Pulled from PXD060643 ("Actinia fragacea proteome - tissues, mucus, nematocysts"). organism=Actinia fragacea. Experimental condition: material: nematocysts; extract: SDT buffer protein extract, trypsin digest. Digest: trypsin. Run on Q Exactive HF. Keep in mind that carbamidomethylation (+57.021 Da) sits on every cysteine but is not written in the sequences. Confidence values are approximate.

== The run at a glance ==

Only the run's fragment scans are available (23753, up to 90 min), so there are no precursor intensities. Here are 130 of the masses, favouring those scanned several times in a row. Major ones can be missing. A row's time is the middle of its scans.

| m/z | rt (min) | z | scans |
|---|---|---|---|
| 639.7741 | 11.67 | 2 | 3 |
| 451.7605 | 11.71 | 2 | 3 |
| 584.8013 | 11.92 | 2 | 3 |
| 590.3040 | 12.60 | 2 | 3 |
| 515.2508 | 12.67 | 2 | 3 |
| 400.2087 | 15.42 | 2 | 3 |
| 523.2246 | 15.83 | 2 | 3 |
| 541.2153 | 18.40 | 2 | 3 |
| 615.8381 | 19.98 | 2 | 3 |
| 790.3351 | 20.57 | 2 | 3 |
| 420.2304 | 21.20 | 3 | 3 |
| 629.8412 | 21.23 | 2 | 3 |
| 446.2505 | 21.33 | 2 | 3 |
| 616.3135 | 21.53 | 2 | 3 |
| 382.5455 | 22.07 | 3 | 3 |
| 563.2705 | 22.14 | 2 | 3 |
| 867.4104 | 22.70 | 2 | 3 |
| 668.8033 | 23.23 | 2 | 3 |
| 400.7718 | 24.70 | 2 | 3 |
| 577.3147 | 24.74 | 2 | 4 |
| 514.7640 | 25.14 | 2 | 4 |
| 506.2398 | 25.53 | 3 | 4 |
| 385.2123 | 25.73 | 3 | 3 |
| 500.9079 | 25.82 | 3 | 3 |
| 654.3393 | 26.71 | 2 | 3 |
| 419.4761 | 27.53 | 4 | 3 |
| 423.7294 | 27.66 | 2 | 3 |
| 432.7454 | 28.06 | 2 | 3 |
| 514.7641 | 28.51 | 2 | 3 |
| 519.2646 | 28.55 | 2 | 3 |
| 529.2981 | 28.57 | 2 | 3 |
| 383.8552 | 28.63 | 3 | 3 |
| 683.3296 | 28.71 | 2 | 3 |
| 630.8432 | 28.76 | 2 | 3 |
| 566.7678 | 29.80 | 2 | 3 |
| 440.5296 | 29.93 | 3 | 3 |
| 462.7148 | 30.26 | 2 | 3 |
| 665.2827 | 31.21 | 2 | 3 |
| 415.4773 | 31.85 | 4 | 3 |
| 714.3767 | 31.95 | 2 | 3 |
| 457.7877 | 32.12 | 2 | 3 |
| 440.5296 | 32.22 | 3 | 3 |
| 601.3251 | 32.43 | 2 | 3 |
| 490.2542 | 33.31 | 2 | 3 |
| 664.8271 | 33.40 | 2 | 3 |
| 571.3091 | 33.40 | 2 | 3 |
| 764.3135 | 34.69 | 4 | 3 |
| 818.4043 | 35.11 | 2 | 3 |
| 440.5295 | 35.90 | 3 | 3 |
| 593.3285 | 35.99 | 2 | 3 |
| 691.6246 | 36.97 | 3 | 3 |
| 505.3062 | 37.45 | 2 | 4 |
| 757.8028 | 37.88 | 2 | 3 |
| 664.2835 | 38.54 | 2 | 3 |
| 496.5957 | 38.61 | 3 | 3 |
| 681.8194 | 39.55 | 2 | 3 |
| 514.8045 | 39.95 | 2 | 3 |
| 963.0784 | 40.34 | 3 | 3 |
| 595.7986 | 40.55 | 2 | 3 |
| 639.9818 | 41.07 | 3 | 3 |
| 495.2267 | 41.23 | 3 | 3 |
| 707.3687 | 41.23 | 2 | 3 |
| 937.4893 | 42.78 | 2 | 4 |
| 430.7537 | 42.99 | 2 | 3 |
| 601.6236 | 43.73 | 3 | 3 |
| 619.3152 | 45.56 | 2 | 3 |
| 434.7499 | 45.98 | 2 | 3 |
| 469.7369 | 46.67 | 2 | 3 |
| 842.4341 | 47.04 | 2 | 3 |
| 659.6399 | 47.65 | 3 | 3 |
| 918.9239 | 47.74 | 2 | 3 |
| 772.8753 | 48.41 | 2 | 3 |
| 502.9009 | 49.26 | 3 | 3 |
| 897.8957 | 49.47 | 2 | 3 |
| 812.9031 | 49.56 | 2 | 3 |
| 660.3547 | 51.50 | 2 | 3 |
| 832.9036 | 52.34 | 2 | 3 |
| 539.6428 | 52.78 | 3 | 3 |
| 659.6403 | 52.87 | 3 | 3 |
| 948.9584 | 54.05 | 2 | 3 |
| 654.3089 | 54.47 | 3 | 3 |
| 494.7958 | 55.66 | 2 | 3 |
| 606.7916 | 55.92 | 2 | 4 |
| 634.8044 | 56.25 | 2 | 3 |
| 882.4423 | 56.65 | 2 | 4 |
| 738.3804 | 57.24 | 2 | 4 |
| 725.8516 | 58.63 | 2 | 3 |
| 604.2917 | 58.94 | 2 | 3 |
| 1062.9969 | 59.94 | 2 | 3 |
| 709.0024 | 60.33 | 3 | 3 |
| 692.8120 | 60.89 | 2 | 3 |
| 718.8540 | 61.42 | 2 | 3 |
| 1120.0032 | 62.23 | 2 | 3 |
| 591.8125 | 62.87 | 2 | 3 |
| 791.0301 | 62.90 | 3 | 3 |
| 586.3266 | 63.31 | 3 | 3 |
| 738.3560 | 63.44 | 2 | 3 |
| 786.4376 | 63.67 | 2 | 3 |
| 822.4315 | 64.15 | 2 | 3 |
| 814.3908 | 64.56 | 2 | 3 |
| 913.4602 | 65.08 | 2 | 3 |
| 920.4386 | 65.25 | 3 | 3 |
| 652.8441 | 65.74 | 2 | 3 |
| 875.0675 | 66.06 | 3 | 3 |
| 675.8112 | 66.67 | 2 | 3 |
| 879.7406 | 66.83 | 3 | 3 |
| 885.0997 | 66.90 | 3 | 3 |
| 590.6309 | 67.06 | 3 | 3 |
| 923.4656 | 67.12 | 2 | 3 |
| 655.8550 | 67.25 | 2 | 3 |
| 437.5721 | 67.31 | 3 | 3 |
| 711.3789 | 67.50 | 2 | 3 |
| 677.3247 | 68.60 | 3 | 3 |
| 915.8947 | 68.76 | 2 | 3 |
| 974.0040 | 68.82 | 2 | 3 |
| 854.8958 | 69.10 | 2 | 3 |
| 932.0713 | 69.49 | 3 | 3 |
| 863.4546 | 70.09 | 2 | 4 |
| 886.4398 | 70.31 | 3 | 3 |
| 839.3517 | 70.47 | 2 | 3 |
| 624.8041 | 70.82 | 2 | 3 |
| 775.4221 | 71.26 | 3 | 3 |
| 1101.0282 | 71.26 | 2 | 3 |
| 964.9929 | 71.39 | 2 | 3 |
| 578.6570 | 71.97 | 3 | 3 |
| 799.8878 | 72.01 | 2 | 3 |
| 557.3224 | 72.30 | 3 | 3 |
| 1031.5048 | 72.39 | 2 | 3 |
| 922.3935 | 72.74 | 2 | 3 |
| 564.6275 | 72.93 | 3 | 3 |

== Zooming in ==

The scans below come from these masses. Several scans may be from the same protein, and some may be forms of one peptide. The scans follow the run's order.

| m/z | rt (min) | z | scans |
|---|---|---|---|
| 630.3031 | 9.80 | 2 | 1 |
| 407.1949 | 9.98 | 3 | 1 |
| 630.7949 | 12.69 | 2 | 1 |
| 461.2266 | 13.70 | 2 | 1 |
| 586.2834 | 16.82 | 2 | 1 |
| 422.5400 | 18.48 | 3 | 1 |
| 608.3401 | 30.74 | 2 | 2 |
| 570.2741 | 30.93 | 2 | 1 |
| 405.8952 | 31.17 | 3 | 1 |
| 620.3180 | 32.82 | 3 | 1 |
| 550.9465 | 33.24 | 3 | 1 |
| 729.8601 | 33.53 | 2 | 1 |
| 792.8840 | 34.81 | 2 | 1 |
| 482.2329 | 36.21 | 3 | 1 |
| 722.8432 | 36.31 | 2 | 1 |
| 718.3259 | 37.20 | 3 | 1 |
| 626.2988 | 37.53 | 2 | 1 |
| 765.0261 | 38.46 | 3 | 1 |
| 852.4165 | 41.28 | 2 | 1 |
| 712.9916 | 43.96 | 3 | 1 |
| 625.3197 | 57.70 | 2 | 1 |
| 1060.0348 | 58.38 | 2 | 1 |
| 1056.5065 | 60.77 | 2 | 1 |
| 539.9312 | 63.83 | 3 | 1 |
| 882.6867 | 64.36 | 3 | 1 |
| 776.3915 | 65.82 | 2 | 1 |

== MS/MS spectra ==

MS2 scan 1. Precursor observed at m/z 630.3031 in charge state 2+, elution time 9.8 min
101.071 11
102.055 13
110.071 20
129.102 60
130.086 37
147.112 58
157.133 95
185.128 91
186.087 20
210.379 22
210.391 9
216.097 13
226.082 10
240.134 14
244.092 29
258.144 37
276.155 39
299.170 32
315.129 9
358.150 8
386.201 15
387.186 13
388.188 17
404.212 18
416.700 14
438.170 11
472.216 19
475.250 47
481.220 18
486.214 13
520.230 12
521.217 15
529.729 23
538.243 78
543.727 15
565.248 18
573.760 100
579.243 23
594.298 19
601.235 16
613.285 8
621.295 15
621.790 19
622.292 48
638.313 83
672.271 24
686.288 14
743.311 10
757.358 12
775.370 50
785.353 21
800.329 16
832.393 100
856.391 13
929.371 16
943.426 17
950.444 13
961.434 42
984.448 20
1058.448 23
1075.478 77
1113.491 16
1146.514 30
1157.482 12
Fragment assignments: none
Best match: unknown

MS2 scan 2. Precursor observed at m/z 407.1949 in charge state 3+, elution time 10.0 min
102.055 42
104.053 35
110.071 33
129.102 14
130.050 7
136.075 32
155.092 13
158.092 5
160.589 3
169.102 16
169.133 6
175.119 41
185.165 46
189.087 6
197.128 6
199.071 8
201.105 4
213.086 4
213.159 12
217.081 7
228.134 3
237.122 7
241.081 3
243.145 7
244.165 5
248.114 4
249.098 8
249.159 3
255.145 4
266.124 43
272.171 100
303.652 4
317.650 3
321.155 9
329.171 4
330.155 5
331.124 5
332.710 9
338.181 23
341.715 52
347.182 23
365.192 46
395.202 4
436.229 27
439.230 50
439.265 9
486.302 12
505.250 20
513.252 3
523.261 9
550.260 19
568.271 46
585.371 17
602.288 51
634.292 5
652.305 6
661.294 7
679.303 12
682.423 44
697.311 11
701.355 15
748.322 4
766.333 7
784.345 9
Fragment assignments: 102.06 = imm(E), 110.07 = imm(H), 136.08 = imm(Y), 158.09 = y1-NH3+, 175.12 = y1+, 189.09 = int SE-CO, 199.07 = int SE-H2O, 217.08 = int SE, 228.13 = int QV, 248.11 = b2-H2O+, 249.10 = b2-NH3+, 266.12 = b2+, 317.65 = b6-H2O++, 321.16 = y2-NH3+, 338.18 = y2+, 347.18 = b3-H2O+, 365.19 = b3+, 436.23 = b4+, 439.23 = y3+, 505.25 = b5-H2O+, 523.26 = b5+, 550.26 = y4-H2O+, 568.27 = y4+, 634.29 = b6-H2O+, 652.31 = b6+, 679.30 = y5-H2O+, 697.31 = y5+, 766.33 = y6-H2O+, 784.35 = y6+
Best match: HQVASEETYR (99%)

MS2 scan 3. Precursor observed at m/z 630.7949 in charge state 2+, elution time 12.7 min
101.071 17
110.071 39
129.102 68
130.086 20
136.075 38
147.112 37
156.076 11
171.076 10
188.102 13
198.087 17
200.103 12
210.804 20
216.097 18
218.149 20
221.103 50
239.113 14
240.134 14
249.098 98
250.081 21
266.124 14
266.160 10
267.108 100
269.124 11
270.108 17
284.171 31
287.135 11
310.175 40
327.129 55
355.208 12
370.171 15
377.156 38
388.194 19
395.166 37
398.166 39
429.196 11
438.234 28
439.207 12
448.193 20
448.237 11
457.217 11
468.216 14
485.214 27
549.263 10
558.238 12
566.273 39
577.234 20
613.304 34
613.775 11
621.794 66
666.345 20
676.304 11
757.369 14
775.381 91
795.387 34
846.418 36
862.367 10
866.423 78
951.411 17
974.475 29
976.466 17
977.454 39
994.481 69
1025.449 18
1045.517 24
Fragment assignments: none
Best match: unassigned

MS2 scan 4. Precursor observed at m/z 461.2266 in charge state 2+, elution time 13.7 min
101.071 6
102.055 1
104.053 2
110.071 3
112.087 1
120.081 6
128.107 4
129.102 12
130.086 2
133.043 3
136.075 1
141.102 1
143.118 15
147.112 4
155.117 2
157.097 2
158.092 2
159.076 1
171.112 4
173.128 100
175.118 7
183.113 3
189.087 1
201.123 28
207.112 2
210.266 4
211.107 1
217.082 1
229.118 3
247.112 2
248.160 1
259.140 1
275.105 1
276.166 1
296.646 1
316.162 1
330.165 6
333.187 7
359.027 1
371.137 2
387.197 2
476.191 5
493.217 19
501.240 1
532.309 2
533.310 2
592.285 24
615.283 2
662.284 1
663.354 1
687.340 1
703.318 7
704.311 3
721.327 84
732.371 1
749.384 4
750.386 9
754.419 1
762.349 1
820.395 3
Fragment assignments: 102.06 = imm(E), 112.09 = imm(R-NH3), 133.04 = imm(C(cam)), 158.09 = y1-NH3+, 159.08 = int GT, 173.13 = a2+, 175.12 = y1+, 183.11 = b2-H2O+, 201.12 = b2+, 211.11 = int VE-H2O, 229.12 = int VE, 247.11 = y4++, 259.14 = y2-NH3+, 276.17 = y2+, 296.65 = y5++, 316.16 = y3-NH3+, 330.17 = b3+, 333.19 = y3+, 476.19 = y4-NH3+, 493.22 = y4+, 592.29 = y5+, 703.32 = y6-H2O+, 721.33 = y6+, 820.40 = y7+
Best match: TVEVCGTR (99%)

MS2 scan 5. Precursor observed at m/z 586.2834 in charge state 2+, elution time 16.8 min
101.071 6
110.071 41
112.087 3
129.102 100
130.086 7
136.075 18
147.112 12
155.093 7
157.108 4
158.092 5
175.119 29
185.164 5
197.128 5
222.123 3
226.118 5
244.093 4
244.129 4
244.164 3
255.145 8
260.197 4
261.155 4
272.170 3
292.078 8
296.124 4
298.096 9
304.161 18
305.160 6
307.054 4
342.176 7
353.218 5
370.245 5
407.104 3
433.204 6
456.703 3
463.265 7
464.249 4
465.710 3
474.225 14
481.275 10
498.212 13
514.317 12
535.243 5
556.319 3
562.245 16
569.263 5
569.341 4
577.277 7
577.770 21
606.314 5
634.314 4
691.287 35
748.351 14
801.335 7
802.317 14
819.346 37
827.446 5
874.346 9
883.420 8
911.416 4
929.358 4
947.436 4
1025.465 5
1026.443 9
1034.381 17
Fragment assignments: 101.07 = imm(Q), 112.09 = imm(R-NH3), 157.11 = y1-H2O+, 158.09 = y1-NH3+, 175.12 = y1+, 197.13 = a2+, 304.16 = y2+, 353.22 = b3+, 370.25 = int LKQ, 433.20 = y3+, 463.27 = b4-H2O+, 464.25 = b4-NH3+, 465.71 = y7-NH3++, 474.23 = y7++, 481.28 = b4+, 562.25 = y4+, 577.28 = prec-H2O++, 577.77 = prec-NH3++, 691.29 = y5+, 801.34 = y6-H2O+, 802.32 = y6-NH3+, 819.35 = y6+, 947.44 = y7+
Best match: [Gln->pyro-Glu]-QLKQEEEER (99%)

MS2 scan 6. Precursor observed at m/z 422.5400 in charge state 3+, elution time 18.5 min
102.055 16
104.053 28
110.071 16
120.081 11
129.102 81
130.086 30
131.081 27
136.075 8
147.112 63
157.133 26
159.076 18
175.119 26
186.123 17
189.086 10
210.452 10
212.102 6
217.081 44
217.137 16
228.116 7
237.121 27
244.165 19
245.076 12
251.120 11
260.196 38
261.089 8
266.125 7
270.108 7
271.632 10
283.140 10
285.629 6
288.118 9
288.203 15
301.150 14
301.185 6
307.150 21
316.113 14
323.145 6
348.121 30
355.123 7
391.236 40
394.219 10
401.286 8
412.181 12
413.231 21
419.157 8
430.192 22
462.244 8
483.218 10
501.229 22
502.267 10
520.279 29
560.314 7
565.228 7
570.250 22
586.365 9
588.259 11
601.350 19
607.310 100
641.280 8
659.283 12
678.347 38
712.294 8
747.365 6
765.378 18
Fragment assignments: 102.06 = imm(E), 104.05 = imm(M), 129.10 = y1-H2O+, 130.09 = y1-NH3+, 131.08 = int AS-CO, 147.11 = y1+, 159.08 = int AS, 186.12 = b2+, 189.09 = int SE-CO, 217.08 = int SE, 245.08 = int DE, 251.12 = b5++, 260.20 = y2+, 261.09 = int EM, 270.11 = int EAS-H2O, 283.14 = b3-H2O+, 285.63 = b6-H2O++, 288.12 = int EAS, 301.15 = b3+, 316.11 = int DEA, 348.12 = int SEM, 391.24 = y3+, 412.18 = b4-H2O+, 419.16 = int ASEM, 430.19 = b4+, 483.22 = b5-H2O+, 501.23 = b5+, 502.27 = y4-H2O+, 520.28 = y4+, 570.25 = b6-H2O+, 588.26 = b6+, 607.31 = y5+, 678.35 = y6+, 747.37 = y7-H2O+, 765.38 = y7+
Best match: GKDEASASEMLK (99%)

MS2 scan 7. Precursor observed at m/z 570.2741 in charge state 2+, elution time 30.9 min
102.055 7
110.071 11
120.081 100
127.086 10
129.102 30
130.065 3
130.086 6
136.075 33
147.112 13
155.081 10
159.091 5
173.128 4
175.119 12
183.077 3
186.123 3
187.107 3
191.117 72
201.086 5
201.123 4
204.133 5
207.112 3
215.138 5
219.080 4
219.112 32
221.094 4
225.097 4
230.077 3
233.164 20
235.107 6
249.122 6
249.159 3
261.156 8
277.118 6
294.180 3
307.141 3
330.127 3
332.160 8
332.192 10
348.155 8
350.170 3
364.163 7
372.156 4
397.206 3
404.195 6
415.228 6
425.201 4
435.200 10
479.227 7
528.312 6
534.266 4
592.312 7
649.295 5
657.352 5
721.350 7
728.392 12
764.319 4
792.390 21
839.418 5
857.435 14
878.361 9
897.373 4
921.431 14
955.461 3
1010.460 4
Fragment assignments: 102.06 = imm(E), 120.08 = imm(F), 129.10 = y1-H2O+, 130.09 = y1-NH3+, 147.11 = y1+, 183.08 = int EA-H2O, 191.12 = a2+, 201.09 = int EA, 219.08 = int M[Oxidation]A, 219.11 = b2+, 249.12 = int FE-CO, 261.16 = y2+, 277.12 = int FE, 330.13 = int EAE, 332.19 = y3+, 348.16 = b3+, 415.23 = y4-CH4SO+, 479.23 = y4+, 528.31 = y5-CH4SO+, 592.31 = y5+, 657.35 = y6-CH4SO+, 721.35 = y6+, 728.39 = y7-CH4SO+, 792.39 = y7+, 857.44 = y8-CH4SO+, 921.43 = y8+
Best match: AFEAELM[Oxidation]ANK (99%)

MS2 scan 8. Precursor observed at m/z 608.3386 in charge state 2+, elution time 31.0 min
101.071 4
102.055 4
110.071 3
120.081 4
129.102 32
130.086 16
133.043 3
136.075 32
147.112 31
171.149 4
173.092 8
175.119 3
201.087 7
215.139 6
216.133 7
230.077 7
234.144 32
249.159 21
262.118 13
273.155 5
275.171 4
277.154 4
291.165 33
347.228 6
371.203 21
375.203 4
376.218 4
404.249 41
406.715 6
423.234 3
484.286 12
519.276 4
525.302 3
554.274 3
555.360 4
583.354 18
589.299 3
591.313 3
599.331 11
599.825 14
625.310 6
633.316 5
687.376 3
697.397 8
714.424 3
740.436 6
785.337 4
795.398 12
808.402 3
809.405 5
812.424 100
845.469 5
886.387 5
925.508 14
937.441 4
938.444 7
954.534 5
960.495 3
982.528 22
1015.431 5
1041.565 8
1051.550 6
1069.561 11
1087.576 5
Fragment assignments: 129.10 = y1-H2O+, 130.09 = y1-NH3+, 147.11 = y1+, 216.13 = y2-H2O+, 230.08 = int ND, 234.14 = y2+, 273.16 = y3-H2O+, 291.17 = y3+, 371.20 = b3+, 404.25 = y4+, 406.72 = b7++, 484.29 = b4+, 519.28 = y5+, 555.36 = a5+, 583.35 = b5+, 599.33 = prec-H2O++, 599.83 = prec-NH3++, 633.32 = y6+, 697.40 = b6+, 795.40 = b7-NH3+, 812.42 = b7+, 845.47 = y8+, 925.51 = b8+, 954.53 = a9+, 960.50 = y9+, 982.53 = b9+, 1041.57 = a10+, 1051.55 = b10-H2O+, 1069.56 = b10+
Best match: RVDLVNDLGSK (99%)

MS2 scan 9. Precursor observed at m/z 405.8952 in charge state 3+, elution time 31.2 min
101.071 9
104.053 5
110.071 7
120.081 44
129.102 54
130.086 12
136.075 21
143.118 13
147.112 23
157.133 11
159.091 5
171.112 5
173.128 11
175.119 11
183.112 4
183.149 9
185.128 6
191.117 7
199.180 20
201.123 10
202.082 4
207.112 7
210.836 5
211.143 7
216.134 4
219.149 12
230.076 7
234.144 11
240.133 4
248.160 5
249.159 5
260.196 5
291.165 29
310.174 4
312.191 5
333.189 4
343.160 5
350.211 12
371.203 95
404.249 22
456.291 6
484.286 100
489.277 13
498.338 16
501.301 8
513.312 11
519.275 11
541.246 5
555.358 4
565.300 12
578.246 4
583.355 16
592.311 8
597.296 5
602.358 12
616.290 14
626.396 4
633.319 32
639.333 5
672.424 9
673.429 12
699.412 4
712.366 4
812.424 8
Same neutral mass as scan 8, in a different charge state and at about the same time. The peaks in common include scan 8's b5+, b7+, y1+, y2+, y3+, y4+, y5+ and y6+.
Fragment assignments: 120.08 = b2-NH3++, 129.10 = y1-H2O+, 130.09 = y1-NH3+, 143.12 = int LG-CO, 147.11 = y1+, 171.11 = int LG, 202.08 = int ND-CO, 216.13 = y2-H2O+, 230.08 = int ND, 234.14 = y2+, 291.17 = y3+, 343.16 = int NDL, 371.20 = b3+, 404.25 = y4+, 456.29 = a4+, 484.29 = b4+, 519.28 = y5+, 555.36 = a5+, 583.36 = b5+, 616.29 = y6-NH3+, 633.32 = y6+, 812.42 = b7+
Best match: RVDLVNDLGSK (99%)

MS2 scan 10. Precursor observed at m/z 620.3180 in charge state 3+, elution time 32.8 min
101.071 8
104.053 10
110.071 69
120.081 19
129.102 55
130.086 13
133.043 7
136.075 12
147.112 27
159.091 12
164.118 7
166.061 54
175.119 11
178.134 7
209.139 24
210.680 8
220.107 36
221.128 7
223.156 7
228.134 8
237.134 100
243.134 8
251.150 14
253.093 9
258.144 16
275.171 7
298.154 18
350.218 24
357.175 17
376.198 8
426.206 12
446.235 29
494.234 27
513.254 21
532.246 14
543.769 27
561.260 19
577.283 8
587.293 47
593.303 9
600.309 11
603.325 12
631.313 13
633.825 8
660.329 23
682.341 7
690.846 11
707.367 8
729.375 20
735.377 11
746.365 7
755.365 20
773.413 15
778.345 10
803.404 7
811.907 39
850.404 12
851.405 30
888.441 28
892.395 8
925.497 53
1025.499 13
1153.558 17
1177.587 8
Fragment assignments: 101.07 = imm(Q), 110.07 = imm(H), 129.10 = y1-H2O+, 130.09 = y1-NH3+, 147.11 = y1+, 209.14 = a2+, 223.16 = int HL-CO, 228.13 = int NI, 237.13 = b2+, 243.13 = int LE, 251.15 = int HL, 253.09 = int HD, 258.14 = y2-NH3+, 275.17 = y2+, 350.22 = b3+, 357.18 = int LEN, 446.24 = y4+, 494.23 = int HLEN, 513.25 = y9++, 543.77 = b10++, 561.26 = y5+, 577.28 = y11++, 587.29 = y16+++, 593.30 = b5+, 600.31 = b11++, 633.83 = y12++, 660.33 = y6+, 690.85 = y13++, 746.37 = y14-H2O++, 755.37 = y14++, 773.41 = y7+, 811.91 = y15++, 888.44 = y8+, 1025.50 = y9+, 1153.56 = y11+
Best match: VHLENIGAHDIVDGNQK (99%)

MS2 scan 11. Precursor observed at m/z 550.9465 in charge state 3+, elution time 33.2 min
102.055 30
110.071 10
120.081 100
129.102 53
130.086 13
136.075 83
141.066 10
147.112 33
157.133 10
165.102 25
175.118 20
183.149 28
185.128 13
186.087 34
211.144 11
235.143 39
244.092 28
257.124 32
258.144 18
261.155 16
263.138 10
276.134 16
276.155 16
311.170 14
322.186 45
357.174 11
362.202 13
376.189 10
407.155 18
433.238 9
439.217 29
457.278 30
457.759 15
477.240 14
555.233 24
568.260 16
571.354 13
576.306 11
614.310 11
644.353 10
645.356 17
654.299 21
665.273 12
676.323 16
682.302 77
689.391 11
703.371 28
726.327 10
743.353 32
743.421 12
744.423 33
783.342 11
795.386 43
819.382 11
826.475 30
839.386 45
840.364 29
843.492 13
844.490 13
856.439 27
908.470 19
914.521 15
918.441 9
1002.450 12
Fragment assignments: 102.06 = imm(E), 129.10 = y1-H2O+, 130.09 = y1-NH3+, 136.08 = imm(Y), 147.11 = y1+, 258.14 = y2-H2O+, 276.16 = y2+, 357.17 = int INE, 407.16 = int NEY, 439.22 = y3+, 568.26 = y4+, 614.31 = b5+, 665.27 = y5-NH3+, 682.30 = y5+, 726.33 = b6-NH3+, 743.35 = b6+, 795.39 = y6+, 856.44 = b7+, 908.47 = y7+
Best match: IKENEELINEYEK (99%)

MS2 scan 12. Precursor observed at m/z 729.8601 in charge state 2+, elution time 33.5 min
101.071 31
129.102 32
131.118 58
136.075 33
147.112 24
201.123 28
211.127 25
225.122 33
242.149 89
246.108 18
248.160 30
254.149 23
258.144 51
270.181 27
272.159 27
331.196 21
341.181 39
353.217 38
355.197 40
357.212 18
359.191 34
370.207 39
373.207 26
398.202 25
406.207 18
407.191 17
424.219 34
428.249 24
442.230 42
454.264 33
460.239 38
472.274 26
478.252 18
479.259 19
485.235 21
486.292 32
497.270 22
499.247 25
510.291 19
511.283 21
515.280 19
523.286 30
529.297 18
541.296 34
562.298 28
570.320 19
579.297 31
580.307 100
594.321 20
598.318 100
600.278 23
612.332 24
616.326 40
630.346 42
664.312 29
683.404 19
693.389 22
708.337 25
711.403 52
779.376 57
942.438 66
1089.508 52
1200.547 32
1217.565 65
Fragment assignments: 101.07 = imm(Q), 129.10 = y1-H2O+, 136.08 = imm(Y), 147.11 = y1+, 225.12 = b2-NH3+, 242.15 = b2+, 248.16 = y2+, 359.19 = y3-H2O+, 370.21 = b3+, 460.24 = y4-H2O+, 478.25 = y4+, 579.30 = y5+, 600.28 = y10-H2O++, 664.31 = y11-H2O++, 708.34 = y6+, 779.38 = y7+, 942.44 = y8+, 1089.51 = y9+, 1200.55 = y10-NH3+, 1217.57 = y10+
Best match: LQQFYAETTETK (99%)

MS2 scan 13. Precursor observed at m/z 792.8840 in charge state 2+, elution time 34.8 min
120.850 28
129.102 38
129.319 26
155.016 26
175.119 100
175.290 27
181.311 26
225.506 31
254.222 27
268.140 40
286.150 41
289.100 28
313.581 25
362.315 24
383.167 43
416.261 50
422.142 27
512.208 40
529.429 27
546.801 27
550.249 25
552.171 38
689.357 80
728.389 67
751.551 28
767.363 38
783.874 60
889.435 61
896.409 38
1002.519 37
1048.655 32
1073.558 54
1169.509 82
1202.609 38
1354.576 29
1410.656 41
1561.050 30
Fragment assignments: 175.12 = y1+, 268.14 = b2+, 286.15 = y2-NH3+, 383.17 = b3+, 416.26 = y3+, 512.21 = b4+, 689.36 = y6+, 767.36 = b7+, 783.87 = prec-H2O++, 889.44 = y8+, 896.41 = b8+, 1002.52 = y9+, 1073.56 = y10+, 1169.51 = b11+, 1202.61 = y11+, 1410.66 = b13+
Best match: [Gln->pyro-Glu]-QRDEALAESGELQR (99%)

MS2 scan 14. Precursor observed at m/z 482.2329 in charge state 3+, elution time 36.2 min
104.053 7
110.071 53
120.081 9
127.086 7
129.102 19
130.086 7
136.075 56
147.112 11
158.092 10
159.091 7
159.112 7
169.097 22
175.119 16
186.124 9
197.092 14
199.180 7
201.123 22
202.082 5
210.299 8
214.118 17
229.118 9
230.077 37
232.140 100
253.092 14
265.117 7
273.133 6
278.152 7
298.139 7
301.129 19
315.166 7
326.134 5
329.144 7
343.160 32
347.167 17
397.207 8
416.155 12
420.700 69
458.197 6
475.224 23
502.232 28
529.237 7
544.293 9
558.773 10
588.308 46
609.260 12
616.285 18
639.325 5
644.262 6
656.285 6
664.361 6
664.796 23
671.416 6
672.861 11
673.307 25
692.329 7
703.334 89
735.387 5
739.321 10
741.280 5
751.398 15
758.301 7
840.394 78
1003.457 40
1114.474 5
Fragment assignments: 110.07 = imm(H), 136.08 = imm(Y), 158.09 = y1-NH3+, 175.12 = y1+, 186.12 = a2+, 197.09 = b2-NH3+, 201.12 = int DL-CO, 202.08 = int ND-CO, 214.12 = b2+, 229.12 = int DL, 230.08 = int ND, 232.14 = y2+, 253.09 = int HD, 273.13 = int YH-CO, 301.13 = int YH, 329.14 = b3+, 343.16 = int NDL, 347.17 = y3+, 416.16 = int YHD, 420.70 = y7++, 458.20 = y4-NH3+, 475.22 = y4+, 502.23 = y8++, 529.24 = int DLYH, 558.77 = y9++, 588.31 = y5+, 616.29 = y10++, 664.80 = y11-NH3++, 673.31 = y11++, 703.33 = y6+, 840.39 = y7+, 1003.46 = y8+
Best match: VNDLYHDLQDGR (99%)

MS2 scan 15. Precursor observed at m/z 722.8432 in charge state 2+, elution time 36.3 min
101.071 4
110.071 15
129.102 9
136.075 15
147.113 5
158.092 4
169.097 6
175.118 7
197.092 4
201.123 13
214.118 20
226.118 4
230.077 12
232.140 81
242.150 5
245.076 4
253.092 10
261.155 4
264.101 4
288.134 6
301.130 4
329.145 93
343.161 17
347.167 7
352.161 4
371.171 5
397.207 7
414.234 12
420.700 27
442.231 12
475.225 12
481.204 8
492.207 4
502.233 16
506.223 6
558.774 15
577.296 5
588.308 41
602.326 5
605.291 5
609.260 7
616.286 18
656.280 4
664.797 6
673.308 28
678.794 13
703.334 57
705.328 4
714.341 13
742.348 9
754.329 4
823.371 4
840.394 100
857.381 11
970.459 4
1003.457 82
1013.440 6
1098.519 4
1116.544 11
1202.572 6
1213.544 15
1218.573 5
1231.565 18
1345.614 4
The same neutral mass as scan 14, in a different charge state and at about the same time. The peaks in common include scan 14's y6+, y7+, y7++, y8+, y8++, y9++, y10++ and y11++.
Fragment assignments: 101.07 = imm(Q), 110.07 = imm(H), 136.08 = imm(Y), 158.09 = y1-NH3+, 175.12 = y1+, 197.09 = b2-NH3+, 214.12 = b2+, 230.08 = int ND, 232.14 = y2+, 242.15 = int LQ, 253.09 = int HD, 301.13 = int YH, 329.15 = b3+, 343.16 = int NDL, 347.17 = y3+, 414.23 = a4+, 420.70 = y7++, 442.23 = b4+, 475.23 = y4+, 502.23 = y8++, 506.22 = int NDLY, 558.77 = y9++, 577.30 = a5+, 588.31 = y5+, 605.29 = b5+, 616.29 = y10++, 664.80 = y11-NH3++, 673.31 = y11++, 703.33 = y6+, 742.35 = b6+, 823.37 = y7-NH3+, 840.39 = y7+, 857.38 = b7+, 970.46 = b8+, 1003.46 = y8+, 1098.52 = b9+, 1116.54 = y9+, 1213.54 = b10+, 1231.57 = y10+, 1345.61 = y11+
Best match: VNDLYHDLQDGR (99%)

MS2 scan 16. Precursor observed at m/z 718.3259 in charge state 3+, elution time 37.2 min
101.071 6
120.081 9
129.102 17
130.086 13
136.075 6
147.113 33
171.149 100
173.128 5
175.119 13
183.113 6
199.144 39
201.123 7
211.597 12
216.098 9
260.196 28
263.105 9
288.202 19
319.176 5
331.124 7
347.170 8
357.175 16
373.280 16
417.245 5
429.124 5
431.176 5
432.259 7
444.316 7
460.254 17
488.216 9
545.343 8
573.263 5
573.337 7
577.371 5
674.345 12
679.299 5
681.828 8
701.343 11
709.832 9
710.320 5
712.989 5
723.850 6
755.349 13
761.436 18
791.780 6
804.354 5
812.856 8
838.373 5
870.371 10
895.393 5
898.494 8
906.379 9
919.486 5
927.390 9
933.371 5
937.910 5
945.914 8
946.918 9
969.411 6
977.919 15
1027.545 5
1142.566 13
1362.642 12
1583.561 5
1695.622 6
Fragment assignments: 129.10 = y1-H2O+, 130.09 = y1-NH3+, 136.08 = imm(Y), 147.11 = y1+, 171.15 = a2+, 173.13 = int VT-CO, 183.11 = int VT-H2O, 199.14 = b2+, 201.12 = int VT, 216.10 = int TN, 260.20 = y2+, 331.12 = int TND, 373.28 = y3+, 444.32 = y4+, 681.83 = y12++, 755.35 = y13++, 761.44 = y7+, 804.35 = y14-NH3++, 812.86 = y14++, 838.37 = y15-CH4SO++, 870.37 = y15++, 895.39 = y16-CH4SO++, 898.49 = y8+, 927.39 = y16++, 945.91 = y17-CH4SO++, 969.41 = y17-NH3++, 977.92 = y17++, 1027.55 = y9+, 1142.57 = y10+, 1362.64 = y12+
Best match: VVTNDDM[Oxidation]GYDEHSTEALIK (99%)

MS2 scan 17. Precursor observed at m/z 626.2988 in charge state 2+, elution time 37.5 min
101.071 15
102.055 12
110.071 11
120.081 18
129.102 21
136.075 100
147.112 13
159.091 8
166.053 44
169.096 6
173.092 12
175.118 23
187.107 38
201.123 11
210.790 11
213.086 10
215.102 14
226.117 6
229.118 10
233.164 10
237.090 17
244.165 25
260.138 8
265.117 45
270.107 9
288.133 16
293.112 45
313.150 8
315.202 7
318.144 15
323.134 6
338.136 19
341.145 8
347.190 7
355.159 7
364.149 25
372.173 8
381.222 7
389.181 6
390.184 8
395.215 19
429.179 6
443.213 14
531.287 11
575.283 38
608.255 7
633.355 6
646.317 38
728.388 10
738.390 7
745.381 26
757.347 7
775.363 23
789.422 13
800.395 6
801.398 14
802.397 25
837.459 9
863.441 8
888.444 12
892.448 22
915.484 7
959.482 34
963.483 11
Fragment assignments: 102.06 = imm(E), 129.10 = y1-H2O+, 136.08 = imm(Y), 147.11 = y1+, 265.12 = a2+, 293.11 = b2+, 347.19 = y3+, 364.15 = b3+, 429.18 = int EAPM, 443.21 = int EALE, 575.28 = y5+, 646.32 = y6+, 757.35 = y7-H2O+, 775.36 = y7+, 888.44 = y8+, 959.48 = y9+
Best match: YEALEAPMAEK (99%)

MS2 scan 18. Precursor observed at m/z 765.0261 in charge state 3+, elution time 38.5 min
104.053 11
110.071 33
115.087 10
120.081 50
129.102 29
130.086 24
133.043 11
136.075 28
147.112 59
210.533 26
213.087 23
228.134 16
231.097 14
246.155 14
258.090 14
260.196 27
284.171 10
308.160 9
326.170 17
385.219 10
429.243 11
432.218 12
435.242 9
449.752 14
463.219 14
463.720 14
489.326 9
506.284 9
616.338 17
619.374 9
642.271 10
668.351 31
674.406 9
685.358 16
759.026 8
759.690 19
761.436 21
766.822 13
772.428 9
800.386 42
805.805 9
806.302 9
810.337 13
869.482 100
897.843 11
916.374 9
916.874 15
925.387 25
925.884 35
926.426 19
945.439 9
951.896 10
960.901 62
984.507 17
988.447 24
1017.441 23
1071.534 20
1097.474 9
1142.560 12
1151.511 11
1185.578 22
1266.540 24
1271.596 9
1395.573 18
Compared with scan 16, this peptide measures about 140.10 Da heavier. Recurring here: that scan's y1+, y2+, y7+ and y10+.
Fragment assignments: 104.05 = imm(M), 110.07 = imm(H), 120.08 = b2-NH3++, 129.10 = y1-H2O+, 130.09 = y1-NH3+, 136.08 = imm(Y), 147.11 = y1+, 213.09 = int TE-H2O, 231.10 = int TE, 260.20 = y2+, 449.75 = y8++, 674.41 = y6+, 685.36 = b6+, 759.03 = prec-H2O+++, 761.44 = y7+, 766.82 = b13++, 800.39 = b7+, 810.34 = b14++, 916.37 = b16-H2O++, 916.87 = b16-NH3++, 925.39 = b16++, 925.88 = b16++ M+1, 951.90 = b17-H2O++, 960.90 = b17++, 988.45 = b9+, 1017.44 = b18++, 1142.56 = y10+, 1151.51 = b10+, 1266.54 = b11+, 1395.57 = b12+
Best match: RVVTNDDMGYDEHSTEALIK (90%)

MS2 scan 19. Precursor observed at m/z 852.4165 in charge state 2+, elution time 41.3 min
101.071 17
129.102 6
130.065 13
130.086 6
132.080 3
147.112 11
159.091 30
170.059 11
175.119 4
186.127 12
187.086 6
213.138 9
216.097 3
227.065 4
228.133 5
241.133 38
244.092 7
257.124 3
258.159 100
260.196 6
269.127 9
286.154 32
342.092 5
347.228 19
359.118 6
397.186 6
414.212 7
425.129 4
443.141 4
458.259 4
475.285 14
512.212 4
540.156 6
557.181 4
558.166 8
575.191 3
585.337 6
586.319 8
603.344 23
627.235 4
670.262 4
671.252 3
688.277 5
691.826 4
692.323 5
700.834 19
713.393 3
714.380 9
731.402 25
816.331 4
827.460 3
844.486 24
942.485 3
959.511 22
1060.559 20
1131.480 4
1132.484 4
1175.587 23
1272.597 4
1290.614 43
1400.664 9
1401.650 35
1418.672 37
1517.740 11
Fragment assignments: 101.07 = imm(Q), 129.10 = y1-H2O+, 130.09 = y1-NH3+, 147.11 = y1+, 159.09 = imm(W), 216.10 = int QS, 228.13 = int VQ, 244.09 = int QD, 257.12 = int QQ, 258.16 = a2+, 260.20 = y2+, 286.15 = b2+, 347.23 = y3+, 359.12 = int QDD, 397.19 = b3-NH3+, 414.21 = b3+, 458.26 = y4-NH3+, 475.29 = y4+, 512.21 = b4-NH3+, 585.34 = y5-H2O+, 586.32 = y5-NH3+, 603.34 = y5+, 627.24 = b5-NH3+, 700.83 = y12-H2O++, 713.39 = y6-H2O+, 714.38 = y6-NH3+, 731.40 = y6+, 827.46 = y7-NH3+, 844.49 = y7+, 942.49 = y8-NH3+, 959.51 = y8+, 1060.56 = y9+, 1175.59 = y10+, 1272.60 = y11-H2O+, 1290.61 = y11+, 1400.66 = y12-H2O+, 1401.65 = y12-NH3+, 1418.67 = y12+, 1517.74 = y13+
Best match: WVQDDTDLQQQSLK (99%)

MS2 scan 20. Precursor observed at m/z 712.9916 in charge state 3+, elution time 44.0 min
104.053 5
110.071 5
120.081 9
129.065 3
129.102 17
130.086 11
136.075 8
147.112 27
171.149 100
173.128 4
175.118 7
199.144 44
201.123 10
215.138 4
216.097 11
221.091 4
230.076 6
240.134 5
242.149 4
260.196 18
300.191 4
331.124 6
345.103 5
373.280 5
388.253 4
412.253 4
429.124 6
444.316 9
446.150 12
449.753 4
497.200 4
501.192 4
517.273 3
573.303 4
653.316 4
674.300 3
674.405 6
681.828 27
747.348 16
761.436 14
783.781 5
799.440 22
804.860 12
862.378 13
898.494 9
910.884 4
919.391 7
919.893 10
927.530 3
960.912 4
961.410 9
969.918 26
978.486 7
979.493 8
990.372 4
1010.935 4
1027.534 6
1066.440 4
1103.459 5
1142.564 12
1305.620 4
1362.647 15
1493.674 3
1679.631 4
Relative to scan 16, the neutral mass is about 16.00 Da lighter. Recurring here: that scan's y3+, y4+, y7+, y8+, y9+, y10+, y12+ and y12++. Moved by the same mass, divided by the ion's charge: scan 16's y13++ to 747.35, y14++ to 804.86, y15++ to 862.38, y16++ to 919.39, y17++ to 969.92.
Fragment assignments: 104.05 = imm(M), 110.07 = imm(H), 129.10 = y1-H2O+, 130.09 = y1-NH3+, 136.08 = imm(Y), 147.11 = y1+, 171.15 = a2+, 173.13 = int VT-CO, 199.14 = b2+, 201.12 = int VT, 216.10 = int TN, 221.09 = int GY, 230.08 = int ND, 260.20 = y2+, 300.19 = b3+, 331.12 = int TND, 345.10 = int NDD, 373.28 = y3+, 444.32 = y4+, 446.15 = int TNDD, 449.75 = y8++, 653.32 = y11++, 674.41 = y6+, 681.83 = y12++, 747.35 = y13++, 761.44 = y7+, 804.86 = y14++, 862.38 = y15++, 898.49 = y8+, 910.88 = y16-NH3++, 919.39 = y16++, 919.89 = y16++ M+1, 960.91 = y17-H2O++, 961.41 = y17-NH3++, 969.92 = y17++, 1010.94 = y18-NH3++, 1027.53 = y9+, 1142.56 = y10+, 1305.62 = y11+, 1362.65 = y12+
Best match: VVTNDDMGYDEHSTEALIK (90%)

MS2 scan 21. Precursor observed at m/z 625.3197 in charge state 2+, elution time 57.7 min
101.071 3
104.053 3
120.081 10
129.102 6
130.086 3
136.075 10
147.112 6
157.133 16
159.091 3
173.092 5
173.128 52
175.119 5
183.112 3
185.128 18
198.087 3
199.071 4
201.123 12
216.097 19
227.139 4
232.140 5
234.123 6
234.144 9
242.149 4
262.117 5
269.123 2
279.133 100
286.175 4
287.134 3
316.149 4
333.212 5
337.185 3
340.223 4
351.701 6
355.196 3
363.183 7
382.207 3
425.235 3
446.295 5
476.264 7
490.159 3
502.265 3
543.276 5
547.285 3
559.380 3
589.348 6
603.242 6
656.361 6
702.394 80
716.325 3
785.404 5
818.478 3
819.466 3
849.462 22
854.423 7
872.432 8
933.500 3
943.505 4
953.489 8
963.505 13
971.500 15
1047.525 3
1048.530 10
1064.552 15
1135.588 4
Fragment assignments: 136.08 = imm(Y), 279.13 = y2+, 316.15 = int ESV, 543.28 = b5+, 656.36 = b6+, 785.40 = b7+, 854.42 = b8-H2O+, 872.43 = b8+, 943.51 = a9+, 953.49 = b9-H2O+, 971.50 = b9+
Best match: KGEDLLESVPY (99%)

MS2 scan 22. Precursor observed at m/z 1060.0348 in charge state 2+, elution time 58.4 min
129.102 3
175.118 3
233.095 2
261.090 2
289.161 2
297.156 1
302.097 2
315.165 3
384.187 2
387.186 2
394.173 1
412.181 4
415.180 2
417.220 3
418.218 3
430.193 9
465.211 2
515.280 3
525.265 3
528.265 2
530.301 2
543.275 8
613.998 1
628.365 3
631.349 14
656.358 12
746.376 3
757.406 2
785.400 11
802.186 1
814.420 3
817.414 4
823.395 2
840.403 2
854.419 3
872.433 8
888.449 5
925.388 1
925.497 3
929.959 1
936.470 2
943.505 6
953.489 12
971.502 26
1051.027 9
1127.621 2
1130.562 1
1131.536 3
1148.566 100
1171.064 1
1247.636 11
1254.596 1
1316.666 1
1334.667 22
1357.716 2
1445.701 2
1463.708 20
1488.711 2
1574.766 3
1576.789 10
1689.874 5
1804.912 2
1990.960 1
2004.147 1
Relative to scan 21, the neutral mass is about 869.43 Da heavier. Shared peaks include scan 21's b5+, b6+, b7+, b8+ and b9+. Shifted by that mass: that scan's y2+ to 1148.57 (y10+ here).
Fragment assignments: 175.12 = y1+, 289.16 = y2+, 297.16 = b3-H2O+, 302.10 = int GED, 315.17 = b3+, 412.18 = b4-H2O+, 415.18 = int GEDL, 417.22 = y3+, 430.19 = b4+, 515.28 = a5+, 525.27 = b5-H2O+, 530.30 = y4+, 543.28 = b5+, 628.37 = a6+, 631.35 = y5+, 656.36 = b6+, 746.38 = y6+, 757.41 = a7+, 785.40 = b7+, 817.41 = y7+, 854.42 = b8-H2O+, 872.43 = b8+, 888.45 = y8+, 943.51 = a9+, 953.49 = b9-H2O+, 971.50 = b9+, 1051.03 = prec-H2O++, 1130.56 = y10-H2O+, 1131.54 = y10-NH3+, 1148.57 = y10+, 1247.64 = y11+, 1316.67 = y12-H2O+, 1334.67 = y12+, 1445.70 = y13-H2O+, 1463.71 = y13+, 1488.71 = b14+, 1576.79 = y14+, 1689.87 = y15+, 1804.91 = y16+, 1990.96 = y18+
Best match: KGEDLLESVPYAADTIQNR (99%)

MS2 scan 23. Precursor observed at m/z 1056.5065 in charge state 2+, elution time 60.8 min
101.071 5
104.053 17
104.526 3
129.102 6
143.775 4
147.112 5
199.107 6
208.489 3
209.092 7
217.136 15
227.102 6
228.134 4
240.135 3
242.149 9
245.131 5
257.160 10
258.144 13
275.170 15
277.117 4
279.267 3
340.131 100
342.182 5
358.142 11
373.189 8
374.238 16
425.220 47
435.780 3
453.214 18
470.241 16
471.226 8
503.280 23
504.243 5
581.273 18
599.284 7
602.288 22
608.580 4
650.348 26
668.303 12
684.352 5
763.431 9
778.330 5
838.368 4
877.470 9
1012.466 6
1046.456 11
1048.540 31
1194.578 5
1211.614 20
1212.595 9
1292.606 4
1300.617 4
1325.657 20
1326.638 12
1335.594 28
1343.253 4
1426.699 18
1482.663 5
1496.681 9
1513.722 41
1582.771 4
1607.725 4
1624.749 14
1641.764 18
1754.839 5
Fragment assignments: 101.07 = imm(Q), 104.05 = imm(M), 129.10 = y1-H2O+, 147.11 = y1+, 199.11 = a2+, 209.09 = b2-H2O+, 217.14 = int ML-CO, 227.10 = b2+, 228.13 = int NL, 242.15 = int LQ, 245.13 = int ML, 257.16 = y2-H2O+, 258.14 = y2-NH3+, 275.17 = y2+, 277.12 = int FE, 340.13 = b3-H2O+, 342.18 = int PML, 358.14 = b3+, 373.19 = int MLQ, 374.24 = y3+, 453.21 = b4-H2O+, 470.24 = int PMLQ, 471.23 = b4+, 503.28 = y4+, 504.24 = int NLFE, 581.27 = b5-H2O+, 599.28 = b5+, 650.35 = y5+, 668.30 = b6-H2O+, 763.43 = y6+, 877.47 = y7+, 1046.46 = b9-H2O+, 1048.54 = y9+, 1194.58 = y10-NH3+, 1211.61 = y10+, 1325.66 = y11+, 1426.70 = y12+, 1496.68 = y13-NH3+, 1513.72 = y13+, 1624.75 = y14-NH3+, 1641.76 = y14+
Best match: EPMLQSTNYGNNLFEVQK (99%)
Another precursor seems to contribute: SAASAENFPFCTIDPNESR, 2+, precursor 1056.97. Ions: 602.29 = y5+, 778.33 = b8+, 1335.59 = y11+, 1482.66 = y12+

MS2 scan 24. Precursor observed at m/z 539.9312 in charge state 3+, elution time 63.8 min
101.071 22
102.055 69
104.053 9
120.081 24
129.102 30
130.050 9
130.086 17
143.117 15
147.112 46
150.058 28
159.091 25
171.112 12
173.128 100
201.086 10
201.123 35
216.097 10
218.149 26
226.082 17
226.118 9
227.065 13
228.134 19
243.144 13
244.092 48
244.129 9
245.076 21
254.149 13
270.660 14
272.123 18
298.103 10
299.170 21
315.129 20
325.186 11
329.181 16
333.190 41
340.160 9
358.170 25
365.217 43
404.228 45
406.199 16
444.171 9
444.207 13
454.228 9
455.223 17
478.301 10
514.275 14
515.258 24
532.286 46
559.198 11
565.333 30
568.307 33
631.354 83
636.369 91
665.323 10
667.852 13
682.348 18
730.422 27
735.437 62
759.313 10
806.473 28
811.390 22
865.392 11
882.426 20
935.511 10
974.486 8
Fragment assignments: 101.07 = imm(Q), 102.06 = imm(E), 129.10 = y1-H2O+, 130.09 = y1-NH3+, 147.11 = y1+, 159.09 = imm(W), 173.13 = a2+, 201.12 = b2+, 299.17 = int VQA, 315.13 = int QDA, 329.18 = b3+, 333.19 = y2+, 404.23 = y3+, 444.17 = int QDAE, 444.21 = b4+, 514.28 = y4-H2O+, 515.26 = y4-NH3+, 532.29 = y4+, 631.35 = y5+, 730.42 = y6+, 759.31 = b7+, 974.49 = y8+
Best match: SIQDAEDEVVQAWK (99%)
Another precursor seems to contribute: NKDPINEAVASIFAK, 3+, precursor 539.63. Ions: 218.15 = y2+, 243.14 = b2+, 358.17 = b3+, 365.22 = y3+, 455.22 = b4+, 478.30 = y4+, 565.33 = y5+, 568.31 = b5+, 636.37 = y6+, 682.35 = b6+, 735.44 = y7+, 806.47 = y8+, 811.39 = b7+, 882.43 = b8+, 935.51 = y9+

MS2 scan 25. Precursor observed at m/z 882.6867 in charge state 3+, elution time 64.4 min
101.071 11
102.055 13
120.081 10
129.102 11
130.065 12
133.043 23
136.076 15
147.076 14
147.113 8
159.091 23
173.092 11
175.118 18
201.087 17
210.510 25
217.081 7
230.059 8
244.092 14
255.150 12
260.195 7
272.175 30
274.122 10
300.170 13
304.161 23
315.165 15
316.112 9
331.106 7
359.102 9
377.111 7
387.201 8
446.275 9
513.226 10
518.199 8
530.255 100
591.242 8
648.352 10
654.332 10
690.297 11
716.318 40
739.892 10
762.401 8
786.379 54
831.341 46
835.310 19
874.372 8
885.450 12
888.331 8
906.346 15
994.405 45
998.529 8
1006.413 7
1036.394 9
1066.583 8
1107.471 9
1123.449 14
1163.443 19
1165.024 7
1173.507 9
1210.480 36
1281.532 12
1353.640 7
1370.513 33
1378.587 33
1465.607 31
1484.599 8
Fragment assignments: 101.07 = imm(Q), 102.06 = imm(E), 133.04 = a1+, 136.08 = imm(Y), 173.09 = int AE-CO, 175.12 = y1+, 201.09 = int AE, 217.08 = int SE, 274.12 = int LC, 304.16 = y2+, 316.11 = int EDA, 331.11 = b3-H2O+, 359.10 = int CSE-H2O, 377.11 = int CSE, 513.23 = y4-NH3+, 530.26 = y4+, 591.24 = b5+, 716.32 = y6+, 831.34 = y7+, 835.31 = b7+, 888.33 = b8-H2O+, 906.35 = b8+, 994.41 = y8+, 1123.45 = y9+, 1163.44 = b10+, 1210.48 = y10+, 1370.51 = y11+
Best match: CTSLEEDAEQLCSEYDGEPEER (99%)

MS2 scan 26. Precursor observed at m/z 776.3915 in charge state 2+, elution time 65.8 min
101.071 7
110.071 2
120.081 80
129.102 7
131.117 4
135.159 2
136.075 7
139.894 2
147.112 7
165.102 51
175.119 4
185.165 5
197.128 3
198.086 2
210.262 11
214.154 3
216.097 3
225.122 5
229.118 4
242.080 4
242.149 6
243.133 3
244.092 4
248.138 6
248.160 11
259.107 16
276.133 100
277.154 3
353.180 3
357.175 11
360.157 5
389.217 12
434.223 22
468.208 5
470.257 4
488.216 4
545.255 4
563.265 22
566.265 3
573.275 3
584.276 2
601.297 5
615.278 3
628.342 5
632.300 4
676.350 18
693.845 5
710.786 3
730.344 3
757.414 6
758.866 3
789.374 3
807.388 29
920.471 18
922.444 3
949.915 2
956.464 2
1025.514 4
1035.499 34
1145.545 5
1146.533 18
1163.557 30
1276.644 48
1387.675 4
Fragment assignments: 101.07 = imm(Q), 120.08 = imm(F), 129.10 = y1-H2O+, 147.11 = y1+, 214.15 = int QI-CO, 216.10 = int QD-CO, 225.12 = int IE-H2O, 229.12 = int DI, 242.15 = int QI, 243.13 = int IE, 244.09 = int QD, 248.14 = a2+, 248.16 = y2+, 259.11 = b2-NH3+, 276.13 = b2+, 357.18 = int IQD, 360.16 = int DIM, 389.22 = b3+, 434.22 = y4+, 470.26 = int IQDI, 488.22 = int QDIM, 545.26 = y5-H2O+, 563.27 = y5+, 573.28 = y10-H2O++, 615.28 = b5-NH3+, 632.30 = b5+, 676.35 = y6+, 693.85 = y12-H2O++, 789.37 = y7-H2O+, 807.39 = y7+, 920.47 = y8+, 1035.50 = y9+, 1145.55 = y10-H2O+, 1146.53 = y10-NH3+, 1163.56 = y10+, 1276.64 = y11+
Best match: FQIQDIMIEGETK (99%)

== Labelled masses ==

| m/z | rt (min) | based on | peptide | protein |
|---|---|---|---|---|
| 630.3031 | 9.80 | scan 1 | not assigned | - |
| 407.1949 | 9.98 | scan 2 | HQVASEETYR | Spectrin beta chain (A0A6P8HCV3) |
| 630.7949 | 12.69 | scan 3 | not assigned | - |
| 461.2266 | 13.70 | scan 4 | TVEVCGTR | Spectrin beta chain (A0A6P8HCV3) |
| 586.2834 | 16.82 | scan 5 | [Gln->pyro-Glu]-QLKQEEEER | Spectrin beta chain (A0A6P8HCV3) |
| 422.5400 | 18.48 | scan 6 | GKDEASASEMLK | Spectrin beta chain (A0A6P8HCV3) |
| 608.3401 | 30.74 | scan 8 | RVDLVNDLGSK | Spectrin beta chain (A0A6P8HCV3) |
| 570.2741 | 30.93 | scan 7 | AFEAELM[Oxidation]ANK | Spectrin beta chain (A0A6P8HCV3) |
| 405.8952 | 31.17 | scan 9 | RVDLVNDLGSK | Spectrin beta chain (A0A6P8HCV3) |
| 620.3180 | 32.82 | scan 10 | VHLENIGAHDIVDGNQK | Spectrin beta chain (A0A6P8HCV3) |
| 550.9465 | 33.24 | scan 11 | IKENEELINEYEK | Spectrin beta chain (A0A6P8HCV3) |
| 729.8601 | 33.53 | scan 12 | LQQFYAETTETK | Spectrin beta chain (A0A6P8HCV3) |
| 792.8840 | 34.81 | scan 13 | [Gln->pyro-Glu]-QRDEALAESGELQR | Spectrin beta chain (A0A6P8HCV3) |
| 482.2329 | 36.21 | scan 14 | VNDLYHDLQDGR | Spectrin beta chain (A0A6P8HCV3) |
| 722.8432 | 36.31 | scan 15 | VNDLYHDLQDGR | Spectrin beta chain (A0A6P8HCV3) |
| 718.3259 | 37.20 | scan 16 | VVTNDDM[Oxidation]GYDEHSTEALIK | Spectrin beta chain (A0A6P8HCV3) |
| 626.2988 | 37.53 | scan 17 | YEALEAPMAEK | Spectrin beta chain (A0A6P8HCV3) |
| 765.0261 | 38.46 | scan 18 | RVVTNDDMGYDEHSTEALIK | Spectrin beta chain (A0A6P8HCV3) |
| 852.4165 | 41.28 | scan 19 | WVQDDTDLQQQSLK | Spectrin beta chain (A0A6P8HCV3) |
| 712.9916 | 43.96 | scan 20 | VVTNDDMGYDEHSTEALIK | Spectrin beta chain (A0A6P8HCV3) |
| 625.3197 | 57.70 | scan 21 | KGEDLLESVPY | Spectrin beta chain (A0A6P8HCV3) |
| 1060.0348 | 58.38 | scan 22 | KGEDLLESVPYAADTIQNR | Spectrin beta chain (A0A6P8HCV3) |
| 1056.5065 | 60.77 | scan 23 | EPMLQSTNYGNNLFEVQK | Spectrin beta chain (A0A6P8HCV3) |
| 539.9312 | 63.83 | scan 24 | SIQDAEDEVVQAWK | Spectrin beta chain (A0A6P8HCV3) |
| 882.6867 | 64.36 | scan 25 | CTSLEEDAEQLCSEYDGEPEER | Spectrin beta chain (A0A6P8HCV3) |
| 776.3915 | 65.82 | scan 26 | FQIQDIMIEGETK | Spectrin beta chain (A0A6P8HCV3) |

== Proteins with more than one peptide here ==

- Scans 2, 4, 5, 6, 7, 8, 9, 10, 11, 12, 13, 14, 15, 16, 17, 18, 19, 20, 21, 22, 23, 24, 25 and 26: 21 peptides of Spectrin beta chain (LOC116290061, A0A6P8HCV3, Actinia tenebrosa). These scans cover residues 113-124, 166-182, 195-207, 319-326, 334-346, 738-756, 803-822, 945-955, 998-1009, 1055-1076, 1098-1111, 1173-1186, 1340-1349, 1363-1372, 1513-1523, 1551-1568, 1666-1677, 1926-1939 and 2164-2172 of its 2363 residues.